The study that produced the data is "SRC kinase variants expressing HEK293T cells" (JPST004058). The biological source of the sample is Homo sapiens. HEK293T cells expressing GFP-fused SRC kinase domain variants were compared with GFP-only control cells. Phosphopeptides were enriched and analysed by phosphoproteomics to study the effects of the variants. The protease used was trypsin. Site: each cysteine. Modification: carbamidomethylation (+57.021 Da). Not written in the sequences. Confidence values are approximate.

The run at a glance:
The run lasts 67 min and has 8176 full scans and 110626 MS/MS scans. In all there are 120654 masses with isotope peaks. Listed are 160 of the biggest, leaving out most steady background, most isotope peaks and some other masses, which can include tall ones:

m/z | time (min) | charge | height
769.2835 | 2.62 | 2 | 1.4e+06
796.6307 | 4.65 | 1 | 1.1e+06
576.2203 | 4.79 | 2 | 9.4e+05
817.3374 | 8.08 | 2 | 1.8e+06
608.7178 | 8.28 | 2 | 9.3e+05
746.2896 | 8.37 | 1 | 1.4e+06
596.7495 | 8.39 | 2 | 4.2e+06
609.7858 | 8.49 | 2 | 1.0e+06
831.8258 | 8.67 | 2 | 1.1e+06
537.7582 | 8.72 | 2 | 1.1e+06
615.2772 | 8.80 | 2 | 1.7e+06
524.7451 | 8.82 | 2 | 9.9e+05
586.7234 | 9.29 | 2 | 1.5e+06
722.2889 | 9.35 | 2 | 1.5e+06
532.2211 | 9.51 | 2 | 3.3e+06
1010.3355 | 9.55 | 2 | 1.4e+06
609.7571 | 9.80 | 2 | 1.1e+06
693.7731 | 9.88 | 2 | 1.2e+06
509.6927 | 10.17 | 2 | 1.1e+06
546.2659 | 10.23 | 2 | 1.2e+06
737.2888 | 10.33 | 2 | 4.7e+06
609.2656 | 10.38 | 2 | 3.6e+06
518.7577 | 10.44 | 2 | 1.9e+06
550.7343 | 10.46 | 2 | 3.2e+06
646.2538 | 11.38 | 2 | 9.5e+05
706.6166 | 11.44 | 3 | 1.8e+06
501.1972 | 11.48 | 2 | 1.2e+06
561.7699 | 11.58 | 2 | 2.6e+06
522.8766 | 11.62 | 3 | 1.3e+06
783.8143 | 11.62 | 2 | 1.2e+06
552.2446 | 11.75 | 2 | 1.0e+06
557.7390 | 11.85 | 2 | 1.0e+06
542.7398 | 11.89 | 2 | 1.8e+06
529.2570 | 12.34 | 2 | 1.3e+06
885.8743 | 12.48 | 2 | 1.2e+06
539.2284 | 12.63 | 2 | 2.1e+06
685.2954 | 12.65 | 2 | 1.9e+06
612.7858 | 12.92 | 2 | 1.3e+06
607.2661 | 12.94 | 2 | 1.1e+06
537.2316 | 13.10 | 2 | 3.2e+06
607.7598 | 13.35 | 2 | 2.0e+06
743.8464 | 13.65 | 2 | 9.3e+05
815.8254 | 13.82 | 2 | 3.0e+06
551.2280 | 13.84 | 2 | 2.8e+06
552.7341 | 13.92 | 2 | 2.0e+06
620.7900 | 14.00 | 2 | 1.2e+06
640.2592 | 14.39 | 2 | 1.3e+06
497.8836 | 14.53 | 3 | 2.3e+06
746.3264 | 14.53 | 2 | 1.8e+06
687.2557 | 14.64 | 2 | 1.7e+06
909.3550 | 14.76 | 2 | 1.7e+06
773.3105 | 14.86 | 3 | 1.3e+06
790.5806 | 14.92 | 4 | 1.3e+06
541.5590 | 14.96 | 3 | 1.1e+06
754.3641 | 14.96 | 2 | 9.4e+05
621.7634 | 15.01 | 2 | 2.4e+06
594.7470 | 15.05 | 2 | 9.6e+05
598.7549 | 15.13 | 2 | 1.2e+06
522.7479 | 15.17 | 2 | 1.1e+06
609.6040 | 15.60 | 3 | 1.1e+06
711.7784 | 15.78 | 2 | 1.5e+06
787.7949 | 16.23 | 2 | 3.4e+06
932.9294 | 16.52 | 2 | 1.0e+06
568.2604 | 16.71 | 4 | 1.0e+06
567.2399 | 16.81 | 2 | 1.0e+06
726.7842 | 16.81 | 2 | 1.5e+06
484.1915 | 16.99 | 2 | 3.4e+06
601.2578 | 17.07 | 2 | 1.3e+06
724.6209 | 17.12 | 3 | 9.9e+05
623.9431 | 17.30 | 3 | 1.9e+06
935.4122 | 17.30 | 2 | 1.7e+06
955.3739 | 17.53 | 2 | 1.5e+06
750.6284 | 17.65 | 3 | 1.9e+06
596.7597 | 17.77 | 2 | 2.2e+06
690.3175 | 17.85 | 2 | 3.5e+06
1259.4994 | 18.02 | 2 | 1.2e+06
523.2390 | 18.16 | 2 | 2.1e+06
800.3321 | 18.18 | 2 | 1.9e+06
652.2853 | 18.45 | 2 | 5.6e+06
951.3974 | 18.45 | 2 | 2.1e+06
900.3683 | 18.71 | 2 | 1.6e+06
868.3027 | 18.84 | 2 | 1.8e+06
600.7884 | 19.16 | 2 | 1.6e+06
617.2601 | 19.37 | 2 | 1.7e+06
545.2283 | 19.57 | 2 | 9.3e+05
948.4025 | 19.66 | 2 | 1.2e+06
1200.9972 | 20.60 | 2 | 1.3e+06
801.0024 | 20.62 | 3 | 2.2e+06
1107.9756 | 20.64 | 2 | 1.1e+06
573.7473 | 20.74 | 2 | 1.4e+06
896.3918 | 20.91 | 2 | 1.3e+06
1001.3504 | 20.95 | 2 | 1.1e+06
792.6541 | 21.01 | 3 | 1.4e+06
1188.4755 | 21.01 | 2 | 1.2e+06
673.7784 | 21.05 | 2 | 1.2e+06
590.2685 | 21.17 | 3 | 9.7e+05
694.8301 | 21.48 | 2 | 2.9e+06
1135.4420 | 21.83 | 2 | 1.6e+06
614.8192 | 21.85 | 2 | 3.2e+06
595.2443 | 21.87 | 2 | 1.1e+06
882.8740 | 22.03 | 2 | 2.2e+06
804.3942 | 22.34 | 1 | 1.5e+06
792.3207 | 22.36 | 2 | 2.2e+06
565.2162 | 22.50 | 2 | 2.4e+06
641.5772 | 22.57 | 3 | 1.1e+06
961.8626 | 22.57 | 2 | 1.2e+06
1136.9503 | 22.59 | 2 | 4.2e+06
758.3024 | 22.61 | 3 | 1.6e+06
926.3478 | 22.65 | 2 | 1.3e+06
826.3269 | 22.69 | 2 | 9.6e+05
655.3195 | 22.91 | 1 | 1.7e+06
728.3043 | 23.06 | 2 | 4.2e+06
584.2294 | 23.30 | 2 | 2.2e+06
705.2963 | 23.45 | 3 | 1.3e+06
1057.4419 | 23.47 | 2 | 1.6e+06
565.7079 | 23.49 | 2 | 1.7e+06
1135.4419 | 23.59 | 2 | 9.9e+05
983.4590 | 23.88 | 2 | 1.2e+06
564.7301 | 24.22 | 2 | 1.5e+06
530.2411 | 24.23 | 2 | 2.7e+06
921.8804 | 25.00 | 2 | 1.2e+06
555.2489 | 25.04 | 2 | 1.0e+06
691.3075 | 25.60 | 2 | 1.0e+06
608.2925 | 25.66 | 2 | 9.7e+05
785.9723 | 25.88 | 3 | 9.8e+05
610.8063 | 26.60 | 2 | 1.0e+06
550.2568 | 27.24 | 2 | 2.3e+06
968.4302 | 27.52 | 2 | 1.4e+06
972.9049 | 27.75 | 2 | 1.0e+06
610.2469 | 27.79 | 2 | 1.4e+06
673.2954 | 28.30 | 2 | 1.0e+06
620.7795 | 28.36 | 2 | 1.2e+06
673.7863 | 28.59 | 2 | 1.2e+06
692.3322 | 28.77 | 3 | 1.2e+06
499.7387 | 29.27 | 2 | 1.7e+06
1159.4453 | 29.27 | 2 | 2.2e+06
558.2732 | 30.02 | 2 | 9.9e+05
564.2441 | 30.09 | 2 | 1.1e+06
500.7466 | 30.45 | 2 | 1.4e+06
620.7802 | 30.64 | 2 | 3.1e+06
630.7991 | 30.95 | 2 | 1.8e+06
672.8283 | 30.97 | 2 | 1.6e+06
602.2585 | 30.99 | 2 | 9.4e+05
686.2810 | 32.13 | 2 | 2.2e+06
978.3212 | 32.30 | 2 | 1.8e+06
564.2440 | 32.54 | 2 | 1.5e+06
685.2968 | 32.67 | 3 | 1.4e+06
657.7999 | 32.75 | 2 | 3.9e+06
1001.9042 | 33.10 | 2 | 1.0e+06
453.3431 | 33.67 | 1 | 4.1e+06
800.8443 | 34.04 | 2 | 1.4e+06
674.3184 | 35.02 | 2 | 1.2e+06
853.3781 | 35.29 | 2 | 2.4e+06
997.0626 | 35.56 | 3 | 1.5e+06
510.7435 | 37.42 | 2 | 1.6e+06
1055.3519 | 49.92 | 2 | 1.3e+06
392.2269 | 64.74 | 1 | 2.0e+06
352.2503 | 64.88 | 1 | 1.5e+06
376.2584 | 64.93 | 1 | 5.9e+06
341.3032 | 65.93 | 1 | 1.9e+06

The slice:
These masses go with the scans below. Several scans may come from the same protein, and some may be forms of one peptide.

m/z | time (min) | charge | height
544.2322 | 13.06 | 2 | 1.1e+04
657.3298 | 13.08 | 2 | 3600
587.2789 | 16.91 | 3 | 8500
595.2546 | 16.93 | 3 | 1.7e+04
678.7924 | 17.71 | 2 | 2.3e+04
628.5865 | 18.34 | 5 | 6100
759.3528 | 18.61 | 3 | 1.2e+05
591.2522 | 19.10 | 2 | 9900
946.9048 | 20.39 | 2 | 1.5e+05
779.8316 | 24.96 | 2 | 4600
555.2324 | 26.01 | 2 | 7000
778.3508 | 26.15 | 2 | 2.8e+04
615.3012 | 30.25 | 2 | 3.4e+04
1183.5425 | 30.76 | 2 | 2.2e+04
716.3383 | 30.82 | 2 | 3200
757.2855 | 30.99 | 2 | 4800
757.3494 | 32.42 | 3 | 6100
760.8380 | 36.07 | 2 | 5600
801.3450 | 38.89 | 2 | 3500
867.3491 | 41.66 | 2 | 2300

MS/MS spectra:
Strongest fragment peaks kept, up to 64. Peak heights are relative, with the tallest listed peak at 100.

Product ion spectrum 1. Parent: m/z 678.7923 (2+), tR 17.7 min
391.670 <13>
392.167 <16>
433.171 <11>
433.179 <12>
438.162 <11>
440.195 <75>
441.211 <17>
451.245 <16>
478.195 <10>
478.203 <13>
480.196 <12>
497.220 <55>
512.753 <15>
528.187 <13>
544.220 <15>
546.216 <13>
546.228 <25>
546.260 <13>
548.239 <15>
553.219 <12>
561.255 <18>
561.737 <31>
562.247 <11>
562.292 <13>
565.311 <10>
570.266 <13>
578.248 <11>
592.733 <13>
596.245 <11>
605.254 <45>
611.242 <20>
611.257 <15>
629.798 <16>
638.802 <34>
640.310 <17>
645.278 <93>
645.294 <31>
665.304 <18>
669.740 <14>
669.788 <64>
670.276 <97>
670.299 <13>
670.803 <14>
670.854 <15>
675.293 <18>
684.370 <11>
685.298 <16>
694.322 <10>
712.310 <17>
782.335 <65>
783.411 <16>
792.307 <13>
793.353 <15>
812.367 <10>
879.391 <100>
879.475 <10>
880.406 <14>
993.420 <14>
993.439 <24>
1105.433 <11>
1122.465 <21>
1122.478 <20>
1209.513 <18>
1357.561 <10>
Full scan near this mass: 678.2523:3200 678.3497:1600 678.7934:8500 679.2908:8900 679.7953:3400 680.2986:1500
Fragment matches: {"546.22": "y3", "645.28": "y4", "782.34": "y5", "391.67": "y5 2+", "879.39": "y6", "440.20": "y6 2+", "993.44": "y7", "497.22": "y7 2+", "1122.48": "y8", "561.74": "y8 2+", "1209.51": "y9", "605.25": "y9 2+", "478.20": "b4", "712.31": "b6", "1105.43": "y8-NH3", "553.22": "y8-NH3 2+", "596.25": "y9-H2O 2+", "793.35": "b7-H2O", "629.80": "precursor-H3PO4 2+", "669.79": "precursor-H2O 2+", "670.28": "precursor-NH3 2+", "478.20": "int. ENPH"}
Best hit: FSENPHVY(ph)QR (99%)
Protein: RNA/RNP complex-1-interacting phosphatase (DUSP11, O75319)

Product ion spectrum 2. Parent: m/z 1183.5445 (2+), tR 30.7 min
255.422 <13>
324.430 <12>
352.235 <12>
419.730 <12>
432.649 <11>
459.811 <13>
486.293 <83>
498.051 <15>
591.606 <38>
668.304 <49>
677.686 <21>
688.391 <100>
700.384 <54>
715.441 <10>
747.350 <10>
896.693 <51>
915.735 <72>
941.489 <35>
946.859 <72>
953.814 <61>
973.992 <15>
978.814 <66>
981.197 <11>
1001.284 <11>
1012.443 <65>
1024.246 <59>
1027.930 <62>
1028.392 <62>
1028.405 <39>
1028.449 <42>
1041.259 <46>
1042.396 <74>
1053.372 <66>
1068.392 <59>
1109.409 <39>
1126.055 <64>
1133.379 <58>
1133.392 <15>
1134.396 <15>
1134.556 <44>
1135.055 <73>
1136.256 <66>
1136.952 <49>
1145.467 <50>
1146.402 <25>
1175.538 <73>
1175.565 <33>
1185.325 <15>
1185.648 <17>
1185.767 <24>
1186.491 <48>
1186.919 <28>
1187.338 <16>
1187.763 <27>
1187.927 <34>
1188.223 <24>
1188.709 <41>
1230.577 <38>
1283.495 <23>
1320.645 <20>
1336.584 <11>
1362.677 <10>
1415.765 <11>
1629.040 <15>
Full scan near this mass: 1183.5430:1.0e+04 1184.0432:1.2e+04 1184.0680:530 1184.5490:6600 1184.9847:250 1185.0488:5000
Fragment matches: none
Best hit: none found

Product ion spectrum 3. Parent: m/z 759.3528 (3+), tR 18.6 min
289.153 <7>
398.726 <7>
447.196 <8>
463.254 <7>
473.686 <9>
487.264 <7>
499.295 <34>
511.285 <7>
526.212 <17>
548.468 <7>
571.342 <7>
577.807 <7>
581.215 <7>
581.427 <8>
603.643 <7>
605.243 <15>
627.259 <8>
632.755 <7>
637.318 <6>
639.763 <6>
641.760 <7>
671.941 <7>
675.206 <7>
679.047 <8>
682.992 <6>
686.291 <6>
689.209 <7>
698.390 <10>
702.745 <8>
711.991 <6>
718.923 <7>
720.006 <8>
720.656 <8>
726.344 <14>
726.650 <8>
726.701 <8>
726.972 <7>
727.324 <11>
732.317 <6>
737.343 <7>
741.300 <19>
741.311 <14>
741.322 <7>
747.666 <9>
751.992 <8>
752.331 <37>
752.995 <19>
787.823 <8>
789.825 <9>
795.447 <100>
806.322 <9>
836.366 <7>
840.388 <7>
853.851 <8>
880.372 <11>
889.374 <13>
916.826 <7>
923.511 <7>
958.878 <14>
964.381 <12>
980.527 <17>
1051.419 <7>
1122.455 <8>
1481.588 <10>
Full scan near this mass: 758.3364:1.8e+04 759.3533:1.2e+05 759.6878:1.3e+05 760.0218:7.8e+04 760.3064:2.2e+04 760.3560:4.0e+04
Fragment matches: {"499.30": "y4", "698.39": "y6", "795.45": "y7", "923.51": "y8", "980.53": "y9", "577.81": "y11 2+", "726.34": "b6", "964.38": "b8", "1051.42": "b9", "526.21": "b9 2+", "1122.46": "b10", "605.24": "b11 2+", "1481.59": "b14", "741.30": "b14 2+", "789.83": "b15 2+", "853.85": "b16 2+", "889.37": "b17 2+", "473.69": "b8-H2O 2+", "639.76": "b12-H2O 2+", "840.39": "b17-H3PO4 2+", "880.37": "b17-H2O 2+", "726.70": "precursor-H3PO4 3+"}
Best hit: RPSQEQS(ph)ASASSGQPQAPLNR (80%); or RPS(ph)QEQSASASSGQPQAPLNR (15%)
Protein: FK506-binding protein 15 (FKBP15, Q5T1M5)

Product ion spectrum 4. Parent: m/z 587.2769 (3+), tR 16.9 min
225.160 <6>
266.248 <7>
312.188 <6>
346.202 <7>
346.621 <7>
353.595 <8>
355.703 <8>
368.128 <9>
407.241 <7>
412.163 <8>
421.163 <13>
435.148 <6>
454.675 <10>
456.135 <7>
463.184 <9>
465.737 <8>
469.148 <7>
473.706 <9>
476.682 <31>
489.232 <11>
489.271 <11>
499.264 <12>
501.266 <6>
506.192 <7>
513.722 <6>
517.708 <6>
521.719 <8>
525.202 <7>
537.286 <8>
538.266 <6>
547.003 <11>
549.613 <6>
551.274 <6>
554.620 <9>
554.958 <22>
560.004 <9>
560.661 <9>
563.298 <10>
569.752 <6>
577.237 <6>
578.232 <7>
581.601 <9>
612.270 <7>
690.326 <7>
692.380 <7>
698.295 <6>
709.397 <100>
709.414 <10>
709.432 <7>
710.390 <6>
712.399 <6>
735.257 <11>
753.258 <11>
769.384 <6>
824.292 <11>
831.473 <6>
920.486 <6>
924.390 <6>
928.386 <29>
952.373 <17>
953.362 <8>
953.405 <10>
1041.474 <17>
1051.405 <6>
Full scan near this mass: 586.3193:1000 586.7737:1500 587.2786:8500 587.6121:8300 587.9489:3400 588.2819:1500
Fragment matches: {"499.26": "y4", "709.40": "y6", "753.26": "b5", "824.29": "b6", "952.37": "b7", "476.68": "b7 2+", "1051.41": "b8", "692.38": "y6-NH3", "346.20": "y6-H2O 2+", "735.26": "b5-H2O", "368.13": "b5-H2O 2+", "517.71": "b8-NH3 2+", "554.62": "precursor-H3PO4 3+", "581.60": "precursor-NH3 3+"}
Best hit: KHY(ph)EDAQVPLTNHK (90%)
Protein: Ubiquitin carboxyl-terminal hydrolase 3 (USP3, Q9Y6I4)

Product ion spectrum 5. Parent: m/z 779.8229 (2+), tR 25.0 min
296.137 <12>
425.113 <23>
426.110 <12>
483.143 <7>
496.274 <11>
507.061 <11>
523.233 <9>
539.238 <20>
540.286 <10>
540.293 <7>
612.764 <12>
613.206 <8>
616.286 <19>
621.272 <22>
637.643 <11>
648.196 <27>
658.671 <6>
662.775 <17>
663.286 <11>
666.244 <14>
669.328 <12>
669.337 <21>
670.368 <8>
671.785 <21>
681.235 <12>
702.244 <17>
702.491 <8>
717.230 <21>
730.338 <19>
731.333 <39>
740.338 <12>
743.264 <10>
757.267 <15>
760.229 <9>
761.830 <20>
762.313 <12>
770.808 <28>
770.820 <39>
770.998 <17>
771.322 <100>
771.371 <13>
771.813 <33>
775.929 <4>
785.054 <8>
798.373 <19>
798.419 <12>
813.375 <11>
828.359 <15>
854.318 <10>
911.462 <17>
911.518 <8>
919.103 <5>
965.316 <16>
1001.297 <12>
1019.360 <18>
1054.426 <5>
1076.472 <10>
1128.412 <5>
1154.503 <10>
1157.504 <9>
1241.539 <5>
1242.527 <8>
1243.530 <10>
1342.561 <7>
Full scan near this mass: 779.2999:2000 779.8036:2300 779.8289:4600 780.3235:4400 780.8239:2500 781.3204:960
Fragment matches: {"540.29": "y4", "669.33": "y5", "798.37": "y6", "911.46": "y7", "1154.50": "y8", "1241.54": "y9", "621.27": "y9 2+", "1342.56": "y10", "671.79": "y10 2+", "648.20": "b5", "1019.36": "b8", "662.78": "y10-H2O 2+", "663.29": "y10-NH3 2+", "743.26": "b6-H2O", "770.82": "precursor-H2O 2+", "771.32": "precursor-NH3 2+"}
Best hit: ESTSY(ph)IEEHIDR (99%)
Protein: Vacuolar protein sorting-associated protein 33B (VPS33B, Q9H267)

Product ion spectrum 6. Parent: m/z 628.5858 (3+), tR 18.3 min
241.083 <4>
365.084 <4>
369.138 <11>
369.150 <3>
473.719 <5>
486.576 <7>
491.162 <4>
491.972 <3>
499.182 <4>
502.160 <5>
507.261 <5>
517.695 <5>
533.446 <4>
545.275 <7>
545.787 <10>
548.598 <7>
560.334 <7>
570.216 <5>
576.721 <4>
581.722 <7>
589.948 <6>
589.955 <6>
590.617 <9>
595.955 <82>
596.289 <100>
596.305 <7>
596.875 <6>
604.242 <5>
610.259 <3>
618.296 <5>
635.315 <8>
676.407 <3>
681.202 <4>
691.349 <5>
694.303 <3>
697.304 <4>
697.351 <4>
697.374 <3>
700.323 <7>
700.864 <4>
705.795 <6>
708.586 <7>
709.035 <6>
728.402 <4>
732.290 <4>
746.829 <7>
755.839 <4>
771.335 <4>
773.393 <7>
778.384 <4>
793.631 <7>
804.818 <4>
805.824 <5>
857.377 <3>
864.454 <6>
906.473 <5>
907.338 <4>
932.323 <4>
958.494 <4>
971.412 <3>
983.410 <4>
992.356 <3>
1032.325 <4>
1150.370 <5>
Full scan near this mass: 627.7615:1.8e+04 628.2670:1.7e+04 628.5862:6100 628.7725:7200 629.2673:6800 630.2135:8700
Fragment matches: {"507.26": "y4", "635.32": "y5", "705.80": "y12 2+", "1150.37": "b10", "618.30": "y5-NH3", "700.32": "y13-H3PO4 2+", "804.82": "y14-NH3 2+", "241.08": "b2-H2O", "369.14": "b3-H2O", "369.15": "b7-H3PO4 2+", "502.16": "b9-H2O 2+"}
Best hit: EEQSGHS(ph)GEEVQLCSK (75%); or EEQS(ph)GHSGEEVQLCSK (15%)
Protein: Putative RNA polymerase II subunit B1 CTD phosphatase RPAP2 (RPAP2, Q8IXW5)

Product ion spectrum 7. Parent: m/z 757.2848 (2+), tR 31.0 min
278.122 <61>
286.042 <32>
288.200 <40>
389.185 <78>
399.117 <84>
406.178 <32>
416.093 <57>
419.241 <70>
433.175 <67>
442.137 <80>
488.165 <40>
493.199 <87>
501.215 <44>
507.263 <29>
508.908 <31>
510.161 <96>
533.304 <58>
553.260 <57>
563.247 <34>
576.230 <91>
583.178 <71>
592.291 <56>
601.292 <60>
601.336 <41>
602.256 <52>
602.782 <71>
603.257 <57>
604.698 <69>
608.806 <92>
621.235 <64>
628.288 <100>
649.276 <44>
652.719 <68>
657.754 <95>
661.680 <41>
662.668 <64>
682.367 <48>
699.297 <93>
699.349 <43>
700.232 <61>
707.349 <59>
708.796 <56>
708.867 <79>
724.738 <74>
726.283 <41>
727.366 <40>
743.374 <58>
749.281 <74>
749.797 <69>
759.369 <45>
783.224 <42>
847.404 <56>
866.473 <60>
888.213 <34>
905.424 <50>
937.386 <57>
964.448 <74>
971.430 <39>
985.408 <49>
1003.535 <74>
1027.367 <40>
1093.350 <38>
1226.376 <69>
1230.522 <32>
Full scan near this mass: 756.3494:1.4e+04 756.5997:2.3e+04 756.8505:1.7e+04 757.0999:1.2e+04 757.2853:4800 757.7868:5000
Fragment matches: none
Best hit: unassigned

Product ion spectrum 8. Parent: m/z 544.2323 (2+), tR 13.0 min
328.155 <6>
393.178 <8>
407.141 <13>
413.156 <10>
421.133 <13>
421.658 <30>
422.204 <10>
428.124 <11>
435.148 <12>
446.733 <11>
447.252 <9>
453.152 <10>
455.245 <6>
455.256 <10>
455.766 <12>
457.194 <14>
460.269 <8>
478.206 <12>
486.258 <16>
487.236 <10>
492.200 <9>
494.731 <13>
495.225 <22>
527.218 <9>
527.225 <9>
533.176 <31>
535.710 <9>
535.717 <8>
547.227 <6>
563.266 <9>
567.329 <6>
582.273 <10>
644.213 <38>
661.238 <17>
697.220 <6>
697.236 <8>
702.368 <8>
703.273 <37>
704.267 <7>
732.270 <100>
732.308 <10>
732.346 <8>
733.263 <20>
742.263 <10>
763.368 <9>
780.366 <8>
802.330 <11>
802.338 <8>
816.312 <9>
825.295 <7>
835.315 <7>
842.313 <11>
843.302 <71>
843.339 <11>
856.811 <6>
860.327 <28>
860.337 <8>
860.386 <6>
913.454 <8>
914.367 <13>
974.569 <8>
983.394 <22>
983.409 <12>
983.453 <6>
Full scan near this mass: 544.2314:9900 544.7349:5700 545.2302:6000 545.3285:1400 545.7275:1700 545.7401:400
Fragment matches: {"533.18": "y3", "661.24": "y4", "732.27": "y5", "860.33": "y6", "644.21": "y4-NH3", "842.31": "y6-H2O", "843.30": "y6-NH3", "421.66": "y6-H2O 2+", "478.21": "y7-H2O 2+", "535.72": "precursor-NH3 2+"}
Best hit: NLQAQY(ph)DR (99%)
Protein: Vacuolar protein sorting-associated protein 33B (VPS33B, Q9H267)

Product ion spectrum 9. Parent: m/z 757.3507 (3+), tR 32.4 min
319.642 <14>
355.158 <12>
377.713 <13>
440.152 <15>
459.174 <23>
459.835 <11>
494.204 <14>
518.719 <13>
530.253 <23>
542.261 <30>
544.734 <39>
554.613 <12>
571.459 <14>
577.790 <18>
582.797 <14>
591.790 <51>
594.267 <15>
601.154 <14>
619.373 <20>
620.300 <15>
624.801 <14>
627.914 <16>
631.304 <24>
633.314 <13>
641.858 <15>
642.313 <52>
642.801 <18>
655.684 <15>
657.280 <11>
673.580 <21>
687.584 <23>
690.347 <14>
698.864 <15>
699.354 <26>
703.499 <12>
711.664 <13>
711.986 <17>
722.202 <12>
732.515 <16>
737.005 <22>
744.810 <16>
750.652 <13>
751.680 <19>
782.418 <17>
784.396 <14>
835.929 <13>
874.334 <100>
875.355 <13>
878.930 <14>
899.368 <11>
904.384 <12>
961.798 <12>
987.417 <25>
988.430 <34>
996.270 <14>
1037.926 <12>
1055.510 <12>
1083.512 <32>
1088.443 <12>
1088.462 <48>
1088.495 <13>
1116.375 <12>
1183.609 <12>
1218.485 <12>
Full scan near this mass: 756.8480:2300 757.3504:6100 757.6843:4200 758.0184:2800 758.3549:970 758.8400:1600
Fragment matches: {"530.25": "y4", "631.30": "y5", "874.33": "y6", "987.42": "y7", "494.20": "y7 2+", "1088.46": "y8", "544.73": "y8 2+", "594.27": "y9 2+", "744.81": "y12 2+", "782.42": "b7", "1083.51": "b10", "542.26": "b10 2+", "591.79": "b11 2+", "642.31": "b12 2+", "698.86": "b13 2+", "582.80": "b11-H2O 2+", "633.31": "b12-H2O 2+", "690.35": "b13-NH3 2+", "1055.51": "a10", "751.68": "precursor-NH3 3+"}
Best hit: RPDVSVQGDEVTLY(ph)TPEER (90%)
Protein: Exosome complex component RRP45 (EXOSC9, Q06265)

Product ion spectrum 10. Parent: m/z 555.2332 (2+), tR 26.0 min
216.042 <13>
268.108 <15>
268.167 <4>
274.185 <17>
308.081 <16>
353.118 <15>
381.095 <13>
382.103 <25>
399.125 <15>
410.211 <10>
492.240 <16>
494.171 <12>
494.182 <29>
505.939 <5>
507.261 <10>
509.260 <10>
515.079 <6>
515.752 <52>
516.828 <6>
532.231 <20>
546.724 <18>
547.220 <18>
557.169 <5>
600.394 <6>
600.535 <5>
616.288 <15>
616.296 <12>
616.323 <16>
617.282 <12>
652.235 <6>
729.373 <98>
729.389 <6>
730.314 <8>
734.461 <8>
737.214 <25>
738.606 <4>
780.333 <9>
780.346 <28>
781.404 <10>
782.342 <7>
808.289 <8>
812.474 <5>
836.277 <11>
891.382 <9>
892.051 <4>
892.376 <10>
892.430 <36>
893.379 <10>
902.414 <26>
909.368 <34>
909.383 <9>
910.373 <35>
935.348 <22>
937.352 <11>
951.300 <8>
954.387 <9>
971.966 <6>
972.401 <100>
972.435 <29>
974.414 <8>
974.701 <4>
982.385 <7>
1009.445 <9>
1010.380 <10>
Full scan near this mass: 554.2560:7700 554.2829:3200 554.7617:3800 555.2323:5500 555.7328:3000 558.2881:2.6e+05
Fragment matches: {"274.19": "y2", "616.29": "y4", "729.37": "y5", "972.40": "y6", "381.10": "b2", "494.18": "b3", "737.21": "b4", "836.28": "b5", "935.35": "b6", "808.29": "a5", "546.72": "precursor-NH3 2+", "216.04": "imm(Y(ph))", "547.22": "precursor-NH3 2+ M+1"}
Best hit: HY(ph)IY(ph)VVR (99%)
Protein: Phosphatidylinositol 4-phosphate 3-kinase C2 domain-containing subunit alpha (PIK3C2A, O00443)

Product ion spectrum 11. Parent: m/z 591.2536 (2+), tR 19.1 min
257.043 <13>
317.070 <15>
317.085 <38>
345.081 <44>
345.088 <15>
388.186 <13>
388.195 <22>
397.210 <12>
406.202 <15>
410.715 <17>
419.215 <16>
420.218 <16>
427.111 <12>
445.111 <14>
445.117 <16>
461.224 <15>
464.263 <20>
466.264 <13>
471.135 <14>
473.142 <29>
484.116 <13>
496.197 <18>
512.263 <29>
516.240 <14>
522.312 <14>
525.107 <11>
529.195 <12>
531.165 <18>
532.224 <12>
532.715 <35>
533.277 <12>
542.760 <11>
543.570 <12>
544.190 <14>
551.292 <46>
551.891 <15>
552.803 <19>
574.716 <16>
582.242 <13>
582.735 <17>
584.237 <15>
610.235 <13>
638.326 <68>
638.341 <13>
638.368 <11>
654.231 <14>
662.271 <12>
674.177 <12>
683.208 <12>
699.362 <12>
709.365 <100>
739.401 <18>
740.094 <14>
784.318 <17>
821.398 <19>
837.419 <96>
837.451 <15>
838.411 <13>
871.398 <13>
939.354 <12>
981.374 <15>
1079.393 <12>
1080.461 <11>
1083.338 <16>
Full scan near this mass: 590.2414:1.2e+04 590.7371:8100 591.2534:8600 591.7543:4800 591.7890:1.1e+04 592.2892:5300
Fragment matches: {"464.26": "y4", "551.29": "y5", "638.33": "y6", "709.37": "y7", "837.42": "y8", "419.22": "y8 2+", "1080.46": "y9", "345.09": "b2", "473.14": "b3", "544.19": "b4", "533.28": "y5-H2O", "532.22": "y9-NH3 2+", "317.09": "a2", "582.24": "precursor-H2O 2+", "582.74": "precursor-NH3 2+"}
Best hit: TY(ph)QASSAAFR (99%)
Protein: Protein FAM168A (FAM168A, Q92567)

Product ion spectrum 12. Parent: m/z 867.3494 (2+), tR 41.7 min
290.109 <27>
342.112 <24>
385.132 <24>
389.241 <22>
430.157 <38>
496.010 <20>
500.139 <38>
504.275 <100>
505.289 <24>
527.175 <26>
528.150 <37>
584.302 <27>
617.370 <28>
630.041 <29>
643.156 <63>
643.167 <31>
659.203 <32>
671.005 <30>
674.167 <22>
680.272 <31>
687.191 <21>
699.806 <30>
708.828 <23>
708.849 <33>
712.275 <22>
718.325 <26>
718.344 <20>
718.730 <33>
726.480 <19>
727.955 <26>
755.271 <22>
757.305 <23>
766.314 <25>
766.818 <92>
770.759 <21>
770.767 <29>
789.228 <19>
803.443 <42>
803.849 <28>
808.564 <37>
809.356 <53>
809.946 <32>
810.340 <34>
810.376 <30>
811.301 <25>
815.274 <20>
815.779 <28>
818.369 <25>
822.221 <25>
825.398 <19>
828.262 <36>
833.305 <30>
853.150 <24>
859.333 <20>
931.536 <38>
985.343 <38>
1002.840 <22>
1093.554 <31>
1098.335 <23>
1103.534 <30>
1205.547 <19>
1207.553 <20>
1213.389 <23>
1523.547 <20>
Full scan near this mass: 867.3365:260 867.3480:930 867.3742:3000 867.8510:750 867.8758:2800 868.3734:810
Fragment matches: {"504.28": "y4", "617.37": "y5", "803.44": "y6", "766.31": "y12 2+", "643.16": "b6", "757.31": "y12-H2O 2+", "430.16": "b5-H3PO4", "1213.39": "b10-NH3", "818.37": "precursor-H3PO4 2+"}
Best hit: SDSS(ph)ADCQWLDTLR (65%); or SDS(ph)SADCQWLDTLR (15%); or S(ph)DSSADCQWLDTLR (10%)
Protein: Mitogen-activated protein kinase kinase kinase 20 (MAP3K20, Q9NYL2)

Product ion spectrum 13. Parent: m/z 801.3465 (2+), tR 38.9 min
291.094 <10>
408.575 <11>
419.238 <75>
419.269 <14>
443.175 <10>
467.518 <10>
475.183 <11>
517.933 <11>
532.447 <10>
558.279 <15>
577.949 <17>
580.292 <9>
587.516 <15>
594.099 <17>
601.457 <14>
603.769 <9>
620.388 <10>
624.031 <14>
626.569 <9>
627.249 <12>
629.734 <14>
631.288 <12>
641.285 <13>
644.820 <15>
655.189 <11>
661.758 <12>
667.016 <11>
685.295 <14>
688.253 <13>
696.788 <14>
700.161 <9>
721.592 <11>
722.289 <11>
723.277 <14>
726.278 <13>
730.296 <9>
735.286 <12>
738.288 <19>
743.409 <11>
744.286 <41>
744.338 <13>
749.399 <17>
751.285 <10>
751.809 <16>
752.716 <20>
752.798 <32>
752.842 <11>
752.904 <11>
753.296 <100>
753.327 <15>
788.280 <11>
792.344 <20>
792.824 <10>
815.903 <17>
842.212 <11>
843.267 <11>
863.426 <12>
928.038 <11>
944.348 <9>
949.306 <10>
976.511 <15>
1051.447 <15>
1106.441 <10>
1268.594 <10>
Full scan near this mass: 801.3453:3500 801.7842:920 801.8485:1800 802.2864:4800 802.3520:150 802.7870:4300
Fragment matches: {"419.24": "y3", "863.43": "y7", "976.51": "y8", "580.29": "y10-H3PO4 2+", "641.29": "b6-H3PO4", "792.34": "precursor-H2O 2+", "792.82": "precursor-NH3 2+"}
Best hit: ESQNS(ph)LDESLPFR (85%); or other (15%)
Protein: Putative RNA polymerase II subunit B1 CTD phosphatase RPAP2 (RPAP2, Q8IXW5)

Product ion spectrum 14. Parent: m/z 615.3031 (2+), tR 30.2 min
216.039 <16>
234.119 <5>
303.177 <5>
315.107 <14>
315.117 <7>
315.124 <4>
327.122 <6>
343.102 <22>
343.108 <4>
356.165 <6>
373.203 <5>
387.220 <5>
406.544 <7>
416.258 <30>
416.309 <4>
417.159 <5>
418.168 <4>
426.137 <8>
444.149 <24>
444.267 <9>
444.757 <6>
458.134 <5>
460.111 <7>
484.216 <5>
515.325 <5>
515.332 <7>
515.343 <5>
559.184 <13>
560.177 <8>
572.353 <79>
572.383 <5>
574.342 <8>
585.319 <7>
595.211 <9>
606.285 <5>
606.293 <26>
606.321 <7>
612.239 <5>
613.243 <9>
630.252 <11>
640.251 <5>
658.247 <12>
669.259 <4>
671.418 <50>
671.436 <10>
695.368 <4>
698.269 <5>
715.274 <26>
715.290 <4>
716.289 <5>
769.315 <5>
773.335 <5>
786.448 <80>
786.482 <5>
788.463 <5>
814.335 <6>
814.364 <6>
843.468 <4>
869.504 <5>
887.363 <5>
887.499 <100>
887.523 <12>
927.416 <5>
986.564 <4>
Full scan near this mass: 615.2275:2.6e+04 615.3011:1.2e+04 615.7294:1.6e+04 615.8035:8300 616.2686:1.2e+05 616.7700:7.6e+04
Fragment matches: {"303.18": "y2", "416.26": "y3", "515.33": "y4", "572.35": "y5", "671.42": "y6", "786.45": "y7", "887.50": "y8", "986.56": "y9", "343.11": "b2", "444.15": "b3", "559.18": "b4", "658.25": "b5", "715.27": "b6", "814.34": "b7", "927.42": "b8", "426.14": "b3-H2O", "640.25": "b5-H2O", "216.04": "a1", "315.11": "a2", "630.25": "a5", "606.29": "precursor-H2O 2+"}
Best hit: Y(ph)VTDVGVLQR (99%)
Protein: Cell division control protein 45 homolog (CDC45, O75419)

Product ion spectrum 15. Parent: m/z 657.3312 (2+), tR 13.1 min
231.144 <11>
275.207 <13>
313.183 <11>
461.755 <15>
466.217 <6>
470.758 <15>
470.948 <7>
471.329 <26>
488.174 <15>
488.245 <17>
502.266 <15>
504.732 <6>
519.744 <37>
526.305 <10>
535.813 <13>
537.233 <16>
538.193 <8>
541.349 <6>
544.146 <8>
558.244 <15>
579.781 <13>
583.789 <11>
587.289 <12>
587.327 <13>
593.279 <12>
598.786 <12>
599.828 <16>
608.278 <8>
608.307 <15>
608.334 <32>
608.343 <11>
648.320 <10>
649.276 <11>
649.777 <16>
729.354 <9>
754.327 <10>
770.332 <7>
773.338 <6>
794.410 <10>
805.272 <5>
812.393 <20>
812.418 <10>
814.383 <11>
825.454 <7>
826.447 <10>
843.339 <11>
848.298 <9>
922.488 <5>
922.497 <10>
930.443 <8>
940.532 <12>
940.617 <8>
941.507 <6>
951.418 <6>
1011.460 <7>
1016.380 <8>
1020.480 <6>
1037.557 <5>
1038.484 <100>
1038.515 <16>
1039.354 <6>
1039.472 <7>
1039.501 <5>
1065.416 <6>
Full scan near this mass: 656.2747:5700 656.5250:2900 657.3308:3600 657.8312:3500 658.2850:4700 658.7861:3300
Fragment matches: {"275.21": "y2", "471.33": "y4", "812.39": "y7", "1038.48": "y9", "519.74": "y9 2+", "583.79": "y10 2+", "502.27": "b4", "843.34": "b7", "1020.48": "y9-H2O", "470.76": "y9-H3PO4 2+", "608.34": "precursor-H3PO4 2+", "648.32": "precursor-H2O 2+"}
Best hit: FKPESSS(ph)PVKK (65%); or FKPES(ph)SSPVKK (20%); or FKPESS(ph)SPVKK (15%)
Protein: Membrane-associated guanylate kinase, WW and PDZ domain-containing protein 3 (MAGI3, Q5TCQ9)

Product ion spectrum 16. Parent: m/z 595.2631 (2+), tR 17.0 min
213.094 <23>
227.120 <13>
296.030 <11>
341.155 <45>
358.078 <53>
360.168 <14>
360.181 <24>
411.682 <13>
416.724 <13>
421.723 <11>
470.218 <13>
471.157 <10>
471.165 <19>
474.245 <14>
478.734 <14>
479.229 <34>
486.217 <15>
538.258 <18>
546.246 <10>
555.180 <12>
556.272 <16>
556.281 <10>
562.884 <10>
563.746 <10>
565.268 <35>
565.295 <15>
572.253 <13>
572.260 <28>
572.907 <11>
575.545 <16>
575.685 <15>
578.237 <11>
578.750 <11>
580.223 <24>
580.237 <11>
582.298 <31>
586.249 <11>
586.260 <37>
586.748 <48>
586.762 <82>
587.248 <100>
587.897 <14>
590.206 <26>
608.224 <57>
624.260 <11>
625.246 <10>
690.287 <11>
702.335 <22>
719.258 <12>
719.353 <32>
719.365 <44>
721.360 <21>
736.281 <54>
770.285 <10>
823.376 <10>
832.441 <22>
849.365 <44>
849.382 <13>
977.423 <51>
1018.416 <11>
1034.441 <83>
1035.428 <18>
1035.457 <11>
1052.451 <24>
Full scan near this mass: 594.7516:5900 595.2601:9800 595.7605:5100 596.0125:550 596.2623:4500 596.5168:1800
Fragment matches: {"341.16": "y3", "582.30": "y5", "719.35": "y6", "360.18": "y6 2+", "832.44": "y7", "416.72": "y7 2+", "358.08": "b2", "471.17": "b3", "608.22": "b4", "736.28": "b5", "849.37": "b6", "977.42": "b7", "1034.44": "b8", "565.27": "y5-NH3", "702.34": "y6-NH3", "590.21": "b4-H2O", "719.26": "b5-NH3", "580.22": "a4", "586.26": "precursor-H2O 2+", "586.75": "precursor-NH3 2+"}
Best hit: Y(ph)NLHQIQGH (99%)
Protein: RNA/RNP complex-1-interacting phosphatase (DUSP11, O75319)

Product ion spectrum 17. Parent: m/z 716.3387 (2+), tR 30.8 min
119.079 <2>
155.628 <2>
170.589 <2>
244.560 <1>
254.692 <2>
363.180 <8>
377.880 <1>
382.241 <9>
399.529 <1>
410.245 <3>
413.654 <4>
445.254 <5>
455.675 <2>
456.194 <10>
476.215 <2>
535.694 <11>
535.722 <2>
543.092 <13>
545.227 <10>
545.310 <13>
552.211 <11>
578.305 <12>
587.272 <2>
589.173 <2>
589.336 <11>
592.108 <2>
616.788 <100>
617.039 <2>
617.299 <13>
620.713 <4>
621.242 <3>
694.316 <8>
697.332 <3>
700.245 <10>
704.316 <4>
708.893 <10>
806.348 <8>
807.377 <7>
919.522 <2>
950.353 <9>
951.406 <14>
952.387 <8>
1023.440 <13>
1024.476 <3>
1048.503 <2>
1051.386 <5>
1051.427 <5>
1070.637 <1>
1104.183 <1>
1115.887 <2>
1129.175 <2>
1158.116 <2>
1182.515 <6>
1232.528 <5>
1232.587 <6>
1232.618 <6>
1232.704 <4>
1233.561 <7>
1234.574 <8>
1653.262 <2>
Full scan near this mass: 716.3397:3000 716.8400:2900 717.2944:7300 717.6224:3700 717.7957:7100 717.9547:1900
Fragment matches: {"545.31": "y5", "951.41": "y7", "476.22": "y7 2+", "1232.59": "y10", "616.79": "y10 2+", "410.25": "b4"}
Best hit: AQPLAY(ph)YEAAVR (45%); or AQPLAYY(ph)EAAVR (40%)
Protein: Pseudouridylate synthase RPUSD2 (RPUSD2, Q8IZ73)

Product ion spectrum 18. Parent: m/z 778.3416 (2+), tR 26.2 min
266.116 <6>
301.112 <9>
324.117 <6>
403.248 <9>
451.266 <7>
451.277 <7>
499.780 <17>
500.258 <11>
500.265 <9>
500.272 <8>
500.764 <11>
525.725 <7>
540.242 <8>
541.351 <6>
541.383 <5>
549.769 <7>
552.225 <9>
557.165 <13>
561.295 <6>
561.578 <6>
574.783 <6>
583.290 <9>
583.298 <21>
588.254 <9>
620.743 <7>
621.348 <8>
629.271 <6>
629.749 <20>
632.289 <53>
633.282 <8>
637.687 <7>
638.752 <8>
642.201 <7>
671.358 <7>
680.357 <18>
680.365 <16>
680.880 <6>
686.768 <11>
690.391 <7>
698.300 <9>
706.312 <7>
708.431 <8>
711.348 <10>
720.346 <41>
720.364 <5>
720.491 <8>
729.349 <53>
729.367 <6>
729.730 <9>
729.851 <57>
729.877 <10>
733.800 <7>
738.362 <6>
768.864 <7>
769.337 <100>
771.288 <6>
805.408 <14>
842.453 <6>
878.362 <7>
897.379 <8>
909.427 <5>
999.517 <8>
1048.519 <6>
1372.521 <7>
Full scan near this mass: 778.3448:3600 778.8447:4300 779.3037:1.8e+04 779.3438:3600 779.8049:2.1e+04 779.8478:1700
Fragment matches: {"541.35": "y4", "805.41": "y6", "999.52": "y8", "500.26": "y8 2+", "632.29": "y10 2+", "557.17": "b4", "451.28": "y8-H3PO4 2+", "583.30": "y10-H3PO4 2+", "729.35": "precursor-H3PO4 2+", "769.34": "precursor-H2O 2+", "729.85": "precursor-H3PO4 2+ M+1"}
Best hit: EYPS(ph)PPPS(ph)PLRR (90%)
Protein: Protein TANC2 (TANC2, Q9HCD6)

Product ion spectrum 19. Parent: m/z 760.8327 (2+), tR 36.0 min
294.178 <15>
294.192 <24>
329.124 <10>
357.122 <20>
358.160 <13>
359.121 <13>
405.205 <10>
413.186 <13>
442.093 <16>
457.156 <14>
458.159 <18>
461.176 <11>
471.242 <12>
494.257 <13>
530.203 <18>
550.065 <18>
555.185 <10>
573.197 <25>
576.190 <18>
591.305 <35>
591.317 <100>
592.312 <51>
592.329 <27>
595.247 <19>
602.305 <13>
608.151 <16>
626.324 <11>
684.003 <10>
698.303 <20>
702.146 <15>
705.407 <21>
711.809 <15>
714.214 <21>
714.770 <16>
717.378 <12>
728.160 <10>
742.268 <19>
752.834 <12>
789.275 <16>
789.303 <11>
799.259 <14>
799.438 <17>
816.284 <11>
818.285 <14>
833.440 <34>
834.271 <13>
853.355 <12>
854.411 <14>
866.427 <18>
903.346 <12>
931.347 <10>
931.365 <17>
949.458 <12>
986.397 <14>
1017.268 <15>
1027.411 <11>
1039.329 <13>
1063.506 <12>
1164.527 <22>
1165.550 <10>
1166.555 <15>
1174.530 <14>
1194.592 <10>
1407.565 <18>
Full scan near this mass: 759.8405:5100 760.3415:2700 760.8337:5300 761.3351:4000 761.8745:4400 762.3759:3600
Fragment matches: {"294.18": "y2", "494.26": "y4", "591.32": "y5", "833.44": "y7", "1164.53": "y10", "1407.57": "y11", "357.12": "b2", "573.20": "b4", "1027.41": "b8", "405.21": "y3-H2O", "555.19": "b4-H2O", "799.26": "b6-H2O", "329.12": "a2", "358.16": "int. DEL"}
Best hit: LY(ph)SEDELPAEFK (99%)
Protein: Cilia- and flagella-associated protein 20 (CFAP20, Q9Y6A4)

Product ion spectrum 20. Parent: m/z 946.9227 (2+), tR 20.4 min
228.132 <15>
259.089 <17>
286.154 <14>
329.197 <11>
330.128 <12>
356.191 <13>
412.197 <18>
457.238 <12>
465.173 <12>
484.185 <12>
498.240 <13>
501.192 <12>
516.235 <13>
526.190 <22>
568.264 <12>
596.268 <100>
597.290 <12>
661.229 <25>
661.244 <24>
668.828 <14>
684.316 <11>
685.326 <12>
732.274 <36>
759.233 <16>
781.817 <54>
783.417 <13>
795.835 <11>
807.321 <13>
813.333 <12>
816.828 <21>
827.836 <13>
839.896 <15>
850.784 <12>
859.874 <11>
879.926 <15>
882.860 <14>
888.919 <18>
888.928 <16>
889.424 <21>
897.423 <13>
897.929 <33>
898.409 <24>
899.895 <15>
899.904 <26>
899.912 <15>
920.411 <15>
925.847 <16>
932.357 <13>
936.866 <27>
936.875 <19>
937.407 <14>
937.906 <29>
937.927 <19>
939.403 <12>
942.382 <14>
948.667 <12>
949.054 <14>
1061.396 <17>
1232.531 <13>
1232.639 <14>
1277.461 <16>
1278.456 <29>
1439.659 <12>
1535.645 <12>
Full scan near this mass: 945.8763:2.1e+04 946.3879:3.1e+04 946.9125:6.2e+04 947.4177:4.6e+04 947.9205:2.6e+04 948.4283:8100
Fragment matches: {"1535.65": "y13", "228.13": "b2", "356.19": "b3", "457.24": "b4", "839.90": "y15-H3PO4 2+", "937.41": "precursor-NH3 2+", "937.91": "precursor-NH3 2+ M+1"}
Best hit: NIQTDNNKS(ph)IGCFGSR as its M+2 isotope (25%); or NIQTDNNKSIGCFGS(ph)R as its M+2 isotope (15%); or other (60%)
Protein: Plakophilin-2 (PKP2, Q99959), if the peptide is right

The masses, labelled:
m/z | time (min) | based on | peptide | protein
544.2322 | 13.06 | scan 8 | NLQAQY(ph)DR | VPS33B
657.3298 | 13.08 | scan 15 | FKPESSS(ph)PVKK (site uncertain) | MAGI3
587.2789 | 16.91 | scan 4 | KHY(ph)EDAQVPLTNHK | USP3
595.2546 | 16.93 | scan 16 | Y(ph)NLHQIQGH | DUSP11
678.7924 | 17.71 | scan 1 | FSENPHVY(ph)QR | DUSP11
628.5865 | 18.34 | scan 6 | EEQSGHS(ph)GEEVQLCSK (site uncertain) | RPAP2
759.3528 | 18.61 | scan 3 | RPSQEQS(ph)ASASSGQPQAPLNR (site uncertain) | FKBP15
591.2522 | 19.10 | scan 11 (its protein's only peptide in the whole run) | TY(ph)QASSAAFR | FAM168A (rests on one peptide)
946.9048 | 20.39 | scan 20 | NIQTDNNKS(ph)IGCFGSR as its M+2 isotope (only a guess) | PKP2, if the peptide is right
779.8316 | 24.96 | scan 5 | ESTSY(ph)IEEHIDR | VPS33B
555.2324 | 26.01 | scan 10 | HY(ph)IY(ph)VVR | PIK3C2A
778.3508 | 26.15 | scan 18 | EYPS(ph)PPPS(ph)PLRR | TANC2
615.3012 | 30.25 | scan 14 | Y(ph)VTDVGVLQR | CDC45
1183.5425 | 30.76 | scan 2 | no label | -
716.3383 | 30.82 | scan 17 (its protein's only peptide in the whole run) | AQPLAY(ph)YEAAVR (site uncertain) | RPUSD2 (rests on one peptide)
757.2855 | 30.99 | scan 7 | no label | -
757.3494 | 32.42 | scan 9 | RPDVSVQGDEVTLY(ph)TPEER | EXOSC9
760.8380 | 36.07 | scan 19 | LY(ph)SEDELPAEFK | CFAP20
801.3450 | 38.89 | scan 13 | ESQNS(ph)LDESLPFR | RPAP2
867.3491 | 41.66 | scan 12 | SDSS(ph)ADCQWLDTLR (site uncertain) | MAP3K20

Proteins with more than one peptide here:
- Scans 1 and 16: 2 peptides of RNA/RNP complex-1-interacting phosphatase (DUSP11, O75319). These scans cover residues 239-247 and 267-276 of its 330 residues.
- Scans 5 and 8: 2 peptides of Vacuolar protein sorting-associated protein 33B (VPS33B, Q9H267). These scans cover residues 307-314 and 378-389 of its 617 residues.
- Scans 6 and 13: 2 peptides of Putative RNA polymerase II subunit B1 CTD phosphatase RPAP2 (RPAP2, Q8IXW5). These scans cover residues 172-187 and 425-437 of its 612 residues.